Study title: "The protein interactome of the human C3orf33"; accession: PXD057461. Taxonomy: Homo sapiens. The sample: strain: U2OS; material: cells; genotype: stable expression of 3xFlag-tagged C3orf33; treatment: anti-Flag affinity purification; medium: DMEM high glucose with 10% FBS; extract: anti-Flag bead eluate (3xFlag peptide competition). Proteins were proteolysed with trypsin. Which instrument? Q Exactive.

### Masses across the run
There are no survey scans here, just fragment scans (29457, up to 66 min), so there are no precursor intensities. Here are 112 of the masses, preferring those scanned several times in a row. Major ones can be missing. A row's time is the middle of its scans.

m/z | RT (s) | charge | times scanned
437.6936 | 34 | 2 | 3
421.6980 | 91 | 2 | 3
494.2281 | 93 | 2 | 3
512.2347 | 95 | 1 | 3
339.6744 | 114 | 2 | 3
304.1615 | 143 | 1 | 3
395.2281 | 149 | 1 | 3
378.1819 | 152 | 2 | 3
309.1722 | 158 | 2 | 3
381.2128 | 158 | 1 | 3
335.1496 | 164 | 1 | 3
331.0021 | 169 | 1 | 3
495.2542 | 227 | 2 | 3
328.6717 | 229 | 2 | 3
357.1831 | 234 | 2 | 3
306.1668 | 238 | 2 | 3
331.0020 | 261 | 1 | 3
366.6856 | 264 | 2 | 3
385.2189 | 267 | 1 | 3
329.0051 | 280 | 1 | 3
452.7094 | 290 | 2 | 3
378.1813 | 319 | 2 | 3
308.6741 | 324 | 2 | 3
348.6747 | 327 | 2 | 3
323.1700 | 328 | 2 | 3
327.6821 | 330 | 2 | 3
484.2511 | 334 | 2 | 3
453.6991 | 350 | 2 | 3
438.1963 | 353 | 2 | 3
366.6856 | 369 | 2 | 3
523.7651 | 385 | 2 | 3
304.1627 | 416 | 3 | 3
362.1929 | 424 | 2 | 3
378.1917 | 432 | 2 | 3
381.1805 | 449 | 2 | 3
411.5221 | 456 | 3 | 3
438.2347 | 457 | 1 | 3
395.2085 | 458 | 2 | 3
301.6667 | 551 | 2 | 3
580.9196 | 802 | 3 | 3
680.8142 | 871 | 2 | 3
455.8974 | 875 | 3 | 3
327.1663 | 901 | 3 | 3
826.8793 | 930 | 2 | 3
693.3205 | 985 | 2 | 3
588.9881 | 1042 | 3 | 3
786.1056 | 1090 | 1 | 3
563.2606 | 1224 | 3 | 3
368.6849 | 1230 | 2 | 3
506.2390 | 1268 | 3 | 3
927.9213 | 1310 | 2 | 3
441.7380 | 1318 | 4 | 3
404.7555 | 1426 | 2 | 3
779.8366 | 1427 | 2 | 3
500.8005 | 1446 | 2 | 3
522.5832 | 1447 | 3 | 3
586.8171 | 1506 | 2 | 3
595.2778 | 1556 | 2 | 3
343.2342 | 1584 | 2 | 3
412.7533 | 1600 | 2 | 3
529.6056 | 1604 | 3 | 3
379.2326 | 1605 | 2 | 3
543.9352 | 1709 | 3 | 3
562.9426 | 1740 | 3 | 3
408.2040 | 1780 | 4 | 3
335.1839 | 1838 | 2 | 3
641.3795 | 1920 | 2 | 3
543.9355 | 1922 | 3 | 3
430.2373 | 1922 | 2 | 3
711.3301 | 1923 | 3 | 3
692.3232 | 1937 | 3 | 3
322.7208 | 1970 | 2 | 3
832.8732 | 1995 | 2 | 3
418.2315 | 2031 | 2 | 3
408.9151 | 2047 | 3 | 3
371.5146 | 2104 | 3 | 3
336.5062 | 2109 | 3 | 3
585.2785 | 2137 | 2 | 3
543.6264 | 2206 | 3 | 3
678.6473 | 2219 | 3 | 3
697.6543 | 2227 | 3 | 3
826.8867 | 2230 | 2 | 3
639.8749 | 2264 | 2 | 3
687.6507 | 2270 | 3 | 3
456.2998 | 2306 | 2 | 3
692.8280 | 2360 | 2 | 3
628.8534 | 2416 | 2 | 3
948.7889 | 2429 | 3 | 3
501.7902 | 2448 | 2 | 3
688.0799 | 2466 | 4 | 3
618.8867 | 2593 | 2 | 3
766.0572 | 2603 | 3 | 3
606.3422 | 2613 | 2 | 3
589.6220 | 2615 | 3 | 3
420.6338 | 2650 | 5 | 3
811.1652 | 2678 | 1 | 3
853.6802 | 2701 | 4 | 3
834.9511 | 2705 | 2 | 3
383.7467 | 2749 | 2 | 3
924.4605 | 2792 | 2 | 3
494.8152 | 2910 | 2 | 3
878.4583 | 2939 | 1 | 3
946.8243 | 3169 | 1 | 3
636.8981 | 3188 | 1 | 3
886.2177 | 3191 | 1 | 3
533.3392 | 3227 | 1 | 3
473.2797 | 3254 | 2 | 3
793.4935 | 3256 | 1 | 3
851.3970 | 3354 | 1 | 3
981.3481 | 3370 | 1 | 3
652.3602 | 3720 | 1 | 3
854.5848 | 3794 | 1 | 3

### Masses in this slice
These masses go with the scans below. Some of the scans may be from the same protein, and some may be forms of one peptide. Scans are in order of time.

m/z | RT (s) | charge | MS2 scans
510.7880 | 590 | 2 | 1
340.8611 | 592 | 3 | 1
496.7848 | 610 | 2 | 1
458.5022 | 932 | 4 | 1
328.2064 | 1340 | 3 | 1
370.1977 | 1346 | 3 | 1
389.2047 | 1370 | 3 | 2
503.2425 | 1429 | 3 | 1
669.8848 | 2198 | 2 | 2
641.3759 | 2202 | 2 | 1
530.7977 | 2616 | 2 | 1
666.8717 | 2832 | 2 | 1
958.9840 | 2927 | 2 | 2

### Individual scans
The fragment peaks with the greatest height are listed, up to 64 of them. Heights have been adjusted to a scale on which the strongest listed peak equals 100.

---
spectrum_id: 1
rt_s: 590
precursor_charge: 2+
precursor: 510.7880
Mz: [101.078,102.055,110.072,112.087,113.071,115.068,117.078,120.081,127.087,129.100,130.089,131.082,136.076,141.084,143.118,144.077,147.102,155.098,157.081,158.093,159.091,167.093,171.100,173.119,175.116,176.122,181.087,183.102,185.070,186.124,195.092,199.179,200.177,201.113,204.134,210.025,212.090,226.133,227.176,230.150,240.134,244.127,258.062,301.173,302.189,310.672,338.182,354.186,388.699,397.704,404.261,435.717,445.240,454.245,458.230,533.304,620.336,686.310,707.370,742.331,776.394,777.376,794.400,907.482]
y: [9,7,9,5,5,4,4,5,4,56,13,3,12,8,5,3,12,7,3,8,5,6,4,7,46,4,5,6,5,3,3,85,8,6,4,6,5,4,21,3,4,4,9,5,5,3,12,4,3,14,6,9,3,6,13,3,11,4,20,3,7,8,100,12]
Matched peaks: 175.116 y1, 404.261 y3, 533.304 y4, 620.336 y5, 310.672 y5++, 707.370 y6, 354.186 y6++, 794.400 y7, 397.704 y7++, 907.482 y8, 454.245 y8++, 227.176 b2, 158.093 y1-NH3, 776.394 y7-H2O, 777.376 y7-NH3, 388.699 y7-H2O++, 445.240 y8-H2O++, 199.179 a2, 230.150 internal TK, 102.055 imm E, 112.087 imm R-NH3, 176.122 y1 M+1
Candidate sequences:
#1 LLSSSETKR | 0.99

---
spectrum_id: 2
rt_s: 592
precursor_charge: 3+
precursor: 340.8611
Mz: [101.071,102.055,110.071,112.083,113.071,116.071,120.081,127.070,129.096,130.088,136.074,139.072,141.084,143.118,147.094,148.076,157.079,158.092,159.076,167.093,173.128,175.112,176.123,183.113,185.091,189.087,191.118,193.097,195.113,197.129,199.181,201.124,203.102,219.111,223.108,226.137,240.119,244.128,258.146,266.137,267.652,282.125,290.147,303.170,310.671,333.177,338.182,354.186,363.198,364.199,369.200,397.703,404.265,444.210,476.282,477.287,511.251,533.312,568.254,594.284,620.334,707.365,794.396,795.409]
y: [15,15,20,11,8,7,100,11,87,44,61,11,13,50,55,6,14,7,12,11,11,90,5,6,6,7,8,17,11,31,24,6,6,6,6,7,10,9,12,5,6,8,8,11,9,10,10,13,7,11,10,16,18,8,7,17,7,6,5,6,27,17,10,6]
The same neutral mass as scan 1, in a different charge state and at about the same time. Shared peaks include that scan's y3, y5, y5++, y6, y6++, y7 and y7++.
Matched peaks: 404.265 y3, 620.334 y5, 310.671 y5++, 707.365 y6, 354.186 y6++, 794.396 y7, 397.703 y7++, 158.092 y1-NH3, 258.146 y4-H2O++, 199.181 a2, 102.055 imm E
Candidate sequences:
#1 LLSSSETKR | 0.90

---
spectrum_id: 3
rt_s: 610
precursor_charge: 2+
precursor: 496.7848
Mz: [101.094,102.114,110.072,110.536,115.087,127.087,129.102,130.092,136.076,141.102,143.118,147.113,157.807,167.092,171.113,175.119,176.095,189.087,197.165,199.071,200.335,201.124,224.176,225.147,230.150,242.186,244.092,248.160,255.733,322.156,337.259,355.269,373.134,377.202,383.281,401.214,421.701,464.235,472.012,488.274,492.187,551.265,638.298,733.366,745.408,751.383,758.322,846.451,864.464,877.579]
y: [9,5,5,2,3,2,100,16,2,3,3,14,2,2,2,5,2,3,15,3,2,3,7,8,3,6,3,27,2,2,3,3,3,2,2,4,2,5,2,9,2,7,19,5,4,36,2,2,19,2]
Matched peaks: 147.113 y1, 248.160 y2, 377.202 y3, 464.235 y4, 551.265 y5, 638.298 y6, 751.383 y7, 864.464 y8, 242.186 b2, 355.269 b3, 745.408 b7, 846.451 b8, 129.102 y1-H2O, 230.150 y2-H2O, 733.366 y7-H2O, 224.176 b2-H2O, 337.259 b3-H2O, 488.274 prec-NH3++, 201.124 internal LS
Candidate sequences:
#1 KLLSSSETK | 0.99

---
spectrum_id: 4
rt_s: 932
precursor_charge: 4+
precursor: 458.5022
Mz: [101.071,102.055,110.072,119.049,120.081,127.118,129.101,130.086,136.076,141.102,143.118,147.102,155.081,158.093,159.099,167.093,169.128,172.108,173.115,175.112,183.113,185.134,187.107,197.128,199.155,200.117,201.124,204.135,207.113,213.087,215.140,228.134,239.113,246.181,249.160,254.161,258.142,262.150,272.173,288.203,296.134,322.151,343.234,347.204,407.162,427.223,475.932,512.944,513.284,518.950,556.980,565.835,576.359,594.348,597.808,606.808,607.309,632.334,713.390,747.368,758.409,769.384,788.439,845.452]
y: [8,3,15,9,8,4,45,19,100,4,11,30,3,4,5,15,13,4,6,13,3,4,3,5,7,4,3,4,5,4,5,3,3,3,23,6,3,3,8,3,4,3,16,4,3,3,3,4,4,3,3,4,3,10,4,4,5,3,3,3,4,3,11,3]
Matched peaks: 246.181 y2, 343.234 y3, 565.835 y10++, 129.101 y1-H2O, 130.086 y1-NH3, 576.359 internal PRPPK, 102.055 imm E, 110.072 imm H, 136.076 imm Y
Candidate sequences:
#1 [Carbamidomethyl]-YLETHPRPPKPDPVK | 0.30
#2 YLETH[Carbamidomethyl]PRPPKPDPVK | 0.05

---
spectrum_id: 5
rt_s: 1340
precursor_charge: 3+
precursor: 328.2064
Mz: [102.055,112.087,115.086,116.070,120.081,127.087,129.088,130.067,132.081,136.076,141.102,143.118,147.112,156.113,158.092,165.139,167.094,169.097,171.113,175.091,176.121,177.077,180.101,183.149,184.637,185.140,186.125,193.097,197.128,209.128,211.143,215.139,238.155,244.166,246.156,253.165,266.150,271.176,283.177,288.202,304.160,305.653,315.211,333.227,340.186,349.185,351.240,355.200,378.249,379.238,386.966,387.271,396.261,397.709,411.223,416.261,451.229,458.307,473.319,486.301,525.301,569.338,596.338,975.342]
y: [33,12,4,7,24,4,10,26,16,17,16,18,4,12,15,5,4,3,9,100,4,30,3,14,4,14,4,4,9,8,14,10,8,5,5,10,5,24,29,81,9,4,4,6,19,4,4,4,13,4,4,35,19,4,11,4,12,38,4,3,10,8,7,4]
Matched peaks: 288.202 y2, 387.271 y3, 458.307 y4, 186.125 b1, 283.177 b2, 396.261 b3, 525.301 b4, 596.338 b5, 158.092 y1-NH3, 271.176 y2-NH3, 569.338 y5-H2O, 266.150 b2-NH3, 378.249 b3-H2O, 379.238 b3-NH3, 340.186 internal PLE, 411.223 internal PLEA, 102.055 imm E, 112.087 imm R-NH3
Candidate sequences:
#1 [Carbamidomethyl]-KPLEAVLR | 0.80
#2 K[Carbamidomethyl]PLEAVLR | 0.10

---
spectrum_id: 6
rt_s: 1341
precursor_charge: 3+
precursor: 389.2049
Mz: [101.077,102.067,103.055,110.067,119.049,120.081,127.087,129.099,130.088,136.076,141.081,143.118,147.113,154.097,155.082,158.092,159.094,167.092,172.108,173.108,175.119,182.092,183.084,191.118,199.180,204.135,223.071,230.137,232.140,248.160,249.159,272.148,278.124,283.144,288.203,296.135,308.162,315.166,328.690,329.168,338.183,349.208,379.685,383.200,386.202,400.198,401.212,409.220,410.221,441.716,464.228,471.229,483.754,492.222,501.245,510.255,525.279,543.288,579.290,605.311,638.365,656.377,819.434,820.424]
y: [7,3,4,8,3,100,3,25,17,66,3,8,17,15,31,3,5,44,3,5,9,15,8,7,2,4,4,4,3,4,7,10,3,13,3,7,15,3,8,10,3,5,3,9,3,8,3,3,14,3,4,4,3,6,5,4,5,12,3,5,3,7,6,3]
Matched peaks: 147.113 y1, 248.160 y2, 349.208 y3, 543.288 y4, 272.148 y4++, 656.377 y5, 328.690 y5++, 819.434 y6, 410.221 y6++, 483.754 y7++, 510.255 b8++, 130.088 y1-NH3, 525.279 y4-H2O, 638.365 y5-H2O, 401.212 y6-H2O++, 182.092 b2-H2O, 492.222 b4-H2O, 605.311 b5-H2O, 400.198 b6-H2O++, 501.245 b8-H2O++, 172.108 a2, 383.200 prec-H2O+++, 278.124 internal H[Carbamidomethyl]T-H2O, 296.135 internal H[Carbamidomethyl]T, 409.220 internal LH[Carbamidomethyl]T, 120.081 imm F, 136.076 imm Y
Candidate sequences:
#1 QAFYLH[Carbamidomethyl]TTK | 0.90

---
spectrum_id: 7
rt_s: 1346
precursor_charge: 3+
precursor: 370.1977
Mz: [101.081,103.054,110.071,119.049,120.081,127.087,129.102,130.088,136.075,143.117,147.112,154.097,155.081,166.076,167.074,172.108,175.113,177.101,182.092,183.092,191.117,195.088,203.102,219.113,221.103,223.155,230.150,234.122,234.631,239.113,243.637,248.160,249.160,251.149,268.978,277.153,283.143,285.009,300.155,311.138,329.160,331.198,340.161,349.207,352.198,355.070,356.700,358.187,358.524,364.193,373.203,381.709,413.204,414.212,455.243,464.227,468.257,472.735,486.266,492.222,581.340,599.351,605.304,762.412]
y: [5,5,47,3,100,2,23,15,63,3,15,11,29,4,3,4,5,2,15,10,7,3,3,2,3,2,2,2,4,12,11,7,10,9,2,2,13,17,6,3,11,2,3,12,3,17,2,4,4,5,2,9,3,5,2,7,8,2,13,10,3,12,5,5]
Relative to scan 6, this peptide measures about 57.02 Da lighter. The peaks in common include scan 6's y1, y2 and y3. Moved by the same mass, divided by the ion's charge: scan 6's y4 to 486.266, y4++ to 243.637, y5 to 599.351, y6 to 762.412, y6++ to 381.709.
Matched peaks: 147.112 y1, 248.160 y2, 349.207 y3, 486.266 y4, 243.637 y4++, 599.351 y5, 762.412 y6, 381.709 y6++, 455.243 y7++, 129.102 y1-H2O, 130.088 y1-NH3, 230.150 y2-H2O, 331.198 y3-H2O, 468.257 y4-H2O, 234.631 y4-H2O++, 581.340 y5-H2O, 182.092 b2-H2O, 329.160 b3-H2O, 492.222 b4-H2O, 605.304 b5-H2O, 472.735 b8-H2O++, 172.108 a2, 364.193 prec-H2O+++, 191.117 internal AF-CO, 203.102 internal TT, 219.113 internal AF, 221.103 internal HT-H2O, 223.155 internal LH-CO, 239.113 internal HT, 249.160 internal YL-CO, 251.149 internal LH, 277.153 internal YL, 283.143 internal FY-CO, 311.138 internal FY, 340.161 internal HTT, 352.198 internal LHT, 414.212 internal YLH, 110.071 imm H, 120.081 imm F, 136.075 imm Y
Candidate sequences:
#1 QAFYLHTTK | 0.99

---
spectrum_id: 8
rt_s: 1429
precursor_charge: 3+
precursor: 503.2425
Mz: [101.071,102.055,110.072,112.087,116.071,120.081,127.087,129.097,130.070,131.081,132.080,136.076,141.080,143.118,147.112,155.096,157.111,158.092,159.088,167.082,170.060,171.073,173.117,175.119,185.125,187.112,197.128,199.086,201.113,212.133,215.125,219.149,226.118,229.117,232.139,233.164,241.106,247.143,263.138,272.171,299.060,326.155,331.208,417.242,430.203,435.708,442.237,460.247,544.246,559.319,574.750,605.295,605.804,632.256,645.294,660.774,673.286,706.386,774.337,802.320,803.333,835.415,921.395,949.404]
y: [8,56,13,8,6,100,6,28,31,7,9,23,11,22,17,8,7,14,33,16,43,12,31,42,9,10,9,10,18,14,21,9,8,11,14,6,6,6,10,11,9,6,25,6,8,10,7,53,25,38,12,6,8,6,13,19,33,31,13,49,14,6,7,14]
Matched peaks: 175.119 y1, 232.139 y2, 331.208 y3, 460.247 y4, 559.319 y5, 706.386 y6, 430.203 b3, 544.246 b4, 673.286 b5, 802.320 b6, 949.404 b7, 158.092 y1-NH3, 442.237 y4-H2O, 645.294 a5, 774.337 a6, 219.149 internal FV-CO, 229.117 internal VE, 247.143 internal FV, 102.055 imm E, 112.087 imm R-NH3, 120.081 imm F
Candidate sequences:
#1 [Carbamidomethyl]-RSENEEFVEVGR | 0.60
#2 RSE[Carbamidomethyl]NEEFVEVGR | 0.10

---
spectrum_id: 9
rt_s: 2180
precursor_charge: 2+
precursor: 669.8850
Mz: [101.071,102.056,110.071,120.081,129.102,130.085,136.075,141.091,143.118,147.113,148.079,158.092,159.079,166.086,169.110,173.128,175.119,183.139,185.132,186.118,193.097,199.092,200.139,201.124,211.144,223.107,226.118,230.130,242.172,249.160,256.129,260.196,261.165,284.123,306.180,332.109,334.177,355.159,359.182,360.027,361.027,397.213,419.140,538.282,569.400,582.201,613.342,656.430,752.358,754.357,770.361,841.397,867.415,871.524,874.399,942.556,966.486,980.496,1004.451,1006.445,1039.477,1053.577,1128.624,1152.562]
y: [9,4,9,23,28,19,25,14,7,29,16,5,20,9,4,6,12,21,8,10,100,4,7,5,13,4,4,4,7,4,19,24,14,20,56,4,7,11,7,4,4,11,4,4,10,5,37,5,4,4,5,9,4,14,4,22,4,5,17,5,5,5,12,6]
Matched peaks: 147.113 y1, 260.196 y2, 569.400 y5, 656.430 y6, 871.524 y8, 942.556 y9, 1128.624 y10, 613.342 y11++, 211.144 b2, 397.213 b3, 770.361 b7, 867.415 b8, 980.496 b9, 129.102 y1-H2O, 130.085 y1-NH3, 752.358 b7-H2O, 355.159 internal PE[Carbamidomethyl]A, 101.071 imm Q
Candidate sequences:
#1 LPE[Carbamidomethyl]ASQSPLVLK | 0.90

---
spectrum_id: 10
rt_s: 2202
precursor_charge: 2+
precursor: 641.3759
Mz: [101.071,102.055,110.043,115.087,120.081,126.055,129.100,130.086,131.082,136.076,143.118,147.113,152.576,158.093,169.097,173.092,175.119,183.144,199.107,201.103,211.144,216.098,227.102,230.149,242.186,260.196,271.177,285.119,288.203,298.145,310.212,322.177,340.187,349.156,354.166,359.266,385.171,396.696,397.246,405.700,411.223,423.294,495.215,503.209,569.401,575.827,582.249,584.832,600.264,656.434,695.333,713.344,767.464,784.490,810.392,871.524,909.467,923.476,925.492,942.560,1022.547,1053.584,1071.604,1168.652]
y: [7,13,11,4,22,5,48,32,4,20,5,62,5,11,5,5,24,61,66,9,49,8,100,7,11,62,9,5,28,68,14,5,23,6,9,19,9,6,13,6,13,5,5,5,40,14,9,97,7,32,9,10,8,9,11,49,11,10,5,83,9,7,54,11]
Against scan 9, the neutral mass is about 57.02 Da lighter. Recurring here: scan 9's b2, y1, y2, y5, y6, y8 and y9. Moved by the same mass: that scan's b3 to 340.187, b7 to 713.344, b8 to 810.392, b9 to 923.476, y10 to 1071.604.
Matched peaks: 147.113 y1, 260.196 y2, 359.266 y3, 569.401 y5, 656.434 y6, 784.490 y7, 871.524 y8, 942.560 y9, 1071.604 y10, 1168.652 y11, 584.832 y11++, 211.144 b2, 340.187 b3, 411.223 b4, 713.344 b7, 810.392 b8, 923.476 b9, 1022.547 b10, 130.086 y1-NH3, 242.186 y2-H2O, 767.464 y7-NH3, 1053.584 y10-H2O, 575.827 y11-H2O++, 322.177 b3-H2O, 695.333 b7-H2O, 199.107 internal PE-CO, 216.098 internal SQ, 227.102 internal PE, 310.212 internal PLV, 385.171 internal PEAS, 397.246 internal SPLV, 423.294 internal PLVL, 600.264 internal PEASQS, 101.071 imm Q, 102.055 imm E
Candidate sequences:
#1 LPEASQSPLVLK | 0.99

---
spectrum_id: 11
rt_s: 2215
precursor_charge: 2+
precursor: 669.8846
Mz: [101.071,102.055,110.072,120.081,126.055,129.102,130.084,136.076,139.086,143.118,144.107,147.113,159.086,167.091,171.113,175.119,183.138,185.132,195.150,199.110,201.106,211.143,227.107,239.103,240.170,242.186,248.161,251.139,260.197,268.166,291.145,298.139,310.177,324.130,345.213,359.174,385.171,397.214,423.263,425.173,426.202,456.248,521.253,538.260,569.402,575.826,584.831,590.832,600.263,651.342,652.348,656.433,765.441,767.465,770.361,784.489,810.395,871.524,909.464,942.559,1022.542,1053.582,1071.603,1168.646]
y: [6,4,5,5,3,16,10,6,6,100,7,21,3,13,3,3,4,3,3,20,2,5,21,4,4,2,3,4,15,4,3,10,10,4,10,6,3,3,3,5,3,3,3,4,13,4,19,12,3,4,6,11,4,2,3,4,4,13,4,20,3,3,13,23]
Same precursor as scan 9. A modification may sit on another residue here, which would move the fragments between the two sites. Shared peaks include that scan's b7, y1, y2, y5, y6, y8 and y9.
Matched peaks: 147.113 y1, 260.197 y2, 569.402 y5, 656.433 y6, 784.489 y7, 871.524 y8, 942.559 y9, 1071.603 y10, 1168.646 y11, 584.831 y11++, 171.113 b1, 268.166 b2, 770.361 b7, 129.102 y1-H2O, 130.084 y1-NH3, 242.186 y2-H2O, 767.465 y7-NH3, 575.826 y11-H2O++, 143.118 a1, 240.170 a2, 211.143 internal PL, 298.139 internal PEA, 385.171 internal PEAS, 600.263 internal PEASQS, 101.071 imm Q, 102.055 imm E
Candidate sequences:
#1 [Carbamidomethyl]-LPEASQSPLVLK | 0.85

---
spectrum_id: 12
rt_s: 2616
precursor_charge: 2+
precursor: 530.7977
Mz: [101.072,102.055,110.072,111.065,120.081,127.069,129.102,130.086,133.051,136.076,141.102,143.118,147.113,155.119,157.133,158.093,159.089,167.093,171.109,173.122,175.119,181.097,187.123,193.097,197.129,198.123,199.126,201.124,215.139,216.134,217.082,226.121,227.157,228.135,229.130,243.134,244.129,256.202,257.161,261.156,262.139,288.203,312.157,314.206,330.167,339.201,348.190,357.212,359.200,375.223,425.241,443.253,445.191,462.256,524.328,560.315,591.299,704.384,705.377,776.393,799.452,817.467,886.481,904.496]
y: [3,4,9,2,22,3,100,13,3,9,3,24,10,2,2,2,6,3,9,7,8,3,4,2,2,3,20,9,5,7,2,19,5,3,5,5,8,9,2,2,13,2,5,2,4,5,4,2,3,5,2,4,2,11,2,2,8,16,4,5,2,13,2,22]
Matched peaks: 147.113 y1, 262.139 y2, 375.223 y3, 462.256 y4, 591.299 y5, 704.384 y6, 817.467 y7, 904.496 y8, 244.129 b2, 357.212 b3, 799.452 b7, 130.086 y1-NH3, 886.481 y8-H2O, 226.121 b2-H2O, 339.201 b3-H2O, 129.102 a1, 216.134 a2, 201.124 internal SI, 215.139 internal LE-CO, 217.082 internal ES, 243.134 internal LE, 312.157 internal LES-H2O, 314.206 internal SIL, 330.167 internal LES, 443.253 internal SILE, 445.191 internal ESLD, 102.055 imm E
Candidate sequences:
#1 [Carbamidomethyl]-VSILESLDK | 0.85

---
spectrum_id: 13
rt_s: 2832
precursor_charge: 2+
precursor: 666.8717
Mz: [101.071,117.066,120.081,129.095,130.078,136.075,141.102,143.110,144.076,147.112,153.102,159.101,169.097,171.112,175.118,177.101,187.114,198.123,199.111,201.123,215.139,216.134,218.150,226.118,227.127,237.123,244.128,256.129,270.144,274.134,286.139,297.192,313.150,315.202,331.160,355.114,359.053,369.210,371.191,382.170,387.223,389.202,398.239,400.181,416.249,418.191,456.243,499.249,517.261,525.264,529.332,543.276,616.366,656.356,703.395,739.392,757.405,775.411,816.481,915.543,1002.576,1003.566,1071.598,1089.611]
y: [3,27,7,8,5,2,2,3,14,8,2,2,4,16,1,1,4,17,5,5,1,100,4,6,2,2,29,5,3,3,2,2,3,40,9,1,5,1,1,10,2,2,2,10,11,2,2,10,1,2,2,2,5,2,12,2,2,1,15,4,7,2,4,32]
Matched peaks: 147.112 y1, 218.150 y2, 315.202 y3, 416.249 y4, 529.332 y5, 616.366 y6, 703.395 y7, 816.481 y8, 915.543 y9, 1002.576 y10, 1089.611 y11, 244.128 b2, 331.160 b3, 418.191 b4, 517.261 b5, 201.123 y2-NH3, 297.192 y3-H2O, 398.239 y4-H2O, 1071.598 y11-H2O, 226.118 b2-H2O, 313.150 b3-H2O, 400.181 b4-H2O, 499.249 b5-H2O, 117.066 a1, 216.134 a2, 141.102 internal PA-CO, 169.097 internal PA, 215.139 internal LT, 270.144 internal TPA, 387.223 internal SSVL, 389.202 internal SSLT
Candidate sequences:
#1 [Carbamidomethyl]-SVSSVLSSLTPAK | 0.70

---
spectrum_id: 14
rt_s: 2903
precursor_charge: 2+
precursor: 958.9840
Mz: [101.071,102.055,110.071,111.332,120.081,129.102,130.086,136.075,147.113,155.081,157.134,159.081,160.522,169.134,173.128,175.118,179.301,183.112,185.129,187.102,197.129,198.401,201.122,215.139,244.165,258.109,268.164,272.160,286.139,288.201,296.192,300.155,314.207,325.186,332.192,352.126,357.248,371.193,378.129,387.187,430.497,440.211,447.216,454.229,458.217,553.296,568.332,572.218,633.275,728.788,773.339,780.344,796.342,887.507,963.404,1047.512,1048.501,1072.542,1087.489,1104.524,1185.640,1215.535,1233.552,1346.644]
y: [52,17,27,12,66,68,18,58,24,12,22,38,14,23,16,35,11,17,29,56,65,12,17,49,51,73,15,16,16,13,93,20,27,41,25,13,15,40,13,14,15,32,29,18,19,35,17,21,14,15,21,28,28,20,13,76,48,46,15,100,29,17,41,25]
Matched peaks: 147.113 y1, 332.192 y3, 447.216 y4, 633.275 y5, 780.344 y6, 1104.524 y9, 1233.552 y10, 1346.644 y11, 215.139 b2, 314.207 b3, 129.102 y1-H2O, 130.086 y1-NH3, 1087.489 y9-NH3, 1215.535 y10-H2O, 197.129 b2-H2O, 296.192 b3-H2O, 553.296 b6-H2O, 258.109 internal ADA, 272.160 internal TVA, 286.139 internal VAD, 300.155 internal DAL, 325.186 internal PVQ, 371.193 internal ADAL, 387.187 internal TVAD, 454.229 internal EPVQ, 773.339 internal PVQFE[Carbamidomethyl]D, 101.071 imm Q, 102.055 imm E, 120.081 imm F
Candidate sequences:
#1 LTVADALEPVQFE[Carbamidomethyl]DGQK | 0.75

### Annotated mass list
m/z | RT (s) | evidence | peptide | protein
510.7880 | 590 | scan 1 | LLSSSETKR | MTA1
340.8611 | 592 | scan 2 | LLSSSETKR | MTA1
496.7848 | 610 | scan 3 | KLLSSSETK | MTA1
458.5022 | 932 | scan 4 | [Carbamidomethyl]-YLETHPRPPKPDPVK (only a guess) | MTA1, if the peptide is right
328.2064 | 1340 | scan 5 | [Carbamidomethyl]-KPLEAVLR (site uncertain) | MTA1
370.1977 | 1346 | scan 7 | QAFYLHTTK | MTA1
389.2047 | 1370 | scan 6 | QAFYLH[Carbamidomethyl]TTK | MTA1
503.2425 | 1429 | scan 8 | [Carbamidomethyl]-RSENEEFVEVGR (uncertain) | PRKAR1A, if the peptide is right
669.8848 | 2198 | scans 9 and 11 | LPE[Carbamidomethyl]ASQSPLVLK | MTA1
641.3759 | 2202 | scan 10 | LPEASQSPLVLK | MTA1
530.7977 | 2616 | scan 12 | [Carbamidomethyl]-VSILESLDK | PRKAR1A
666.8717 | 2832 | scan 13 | [Carbamidomethyl]-SVSSVLSSLTPAK (uncertain) | MTA1, if the peptide is right
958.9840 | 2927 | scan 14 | LTVADALEPVQFE[Carbamidomethyl]DGQK (uncertain) | PRKAR1A, if the peptide is right

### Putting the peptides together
- Scans 1, 2, 3, 5, 6, 7, 9, 10 and 11: 5 peptides of Metastasis-associated protein MTA1 (MTA1, Q13330). These scans cover residues 469-477, 516-527, 532-539 and 670-679 of its 715 residues. Scans 4 and 13 may belong here too.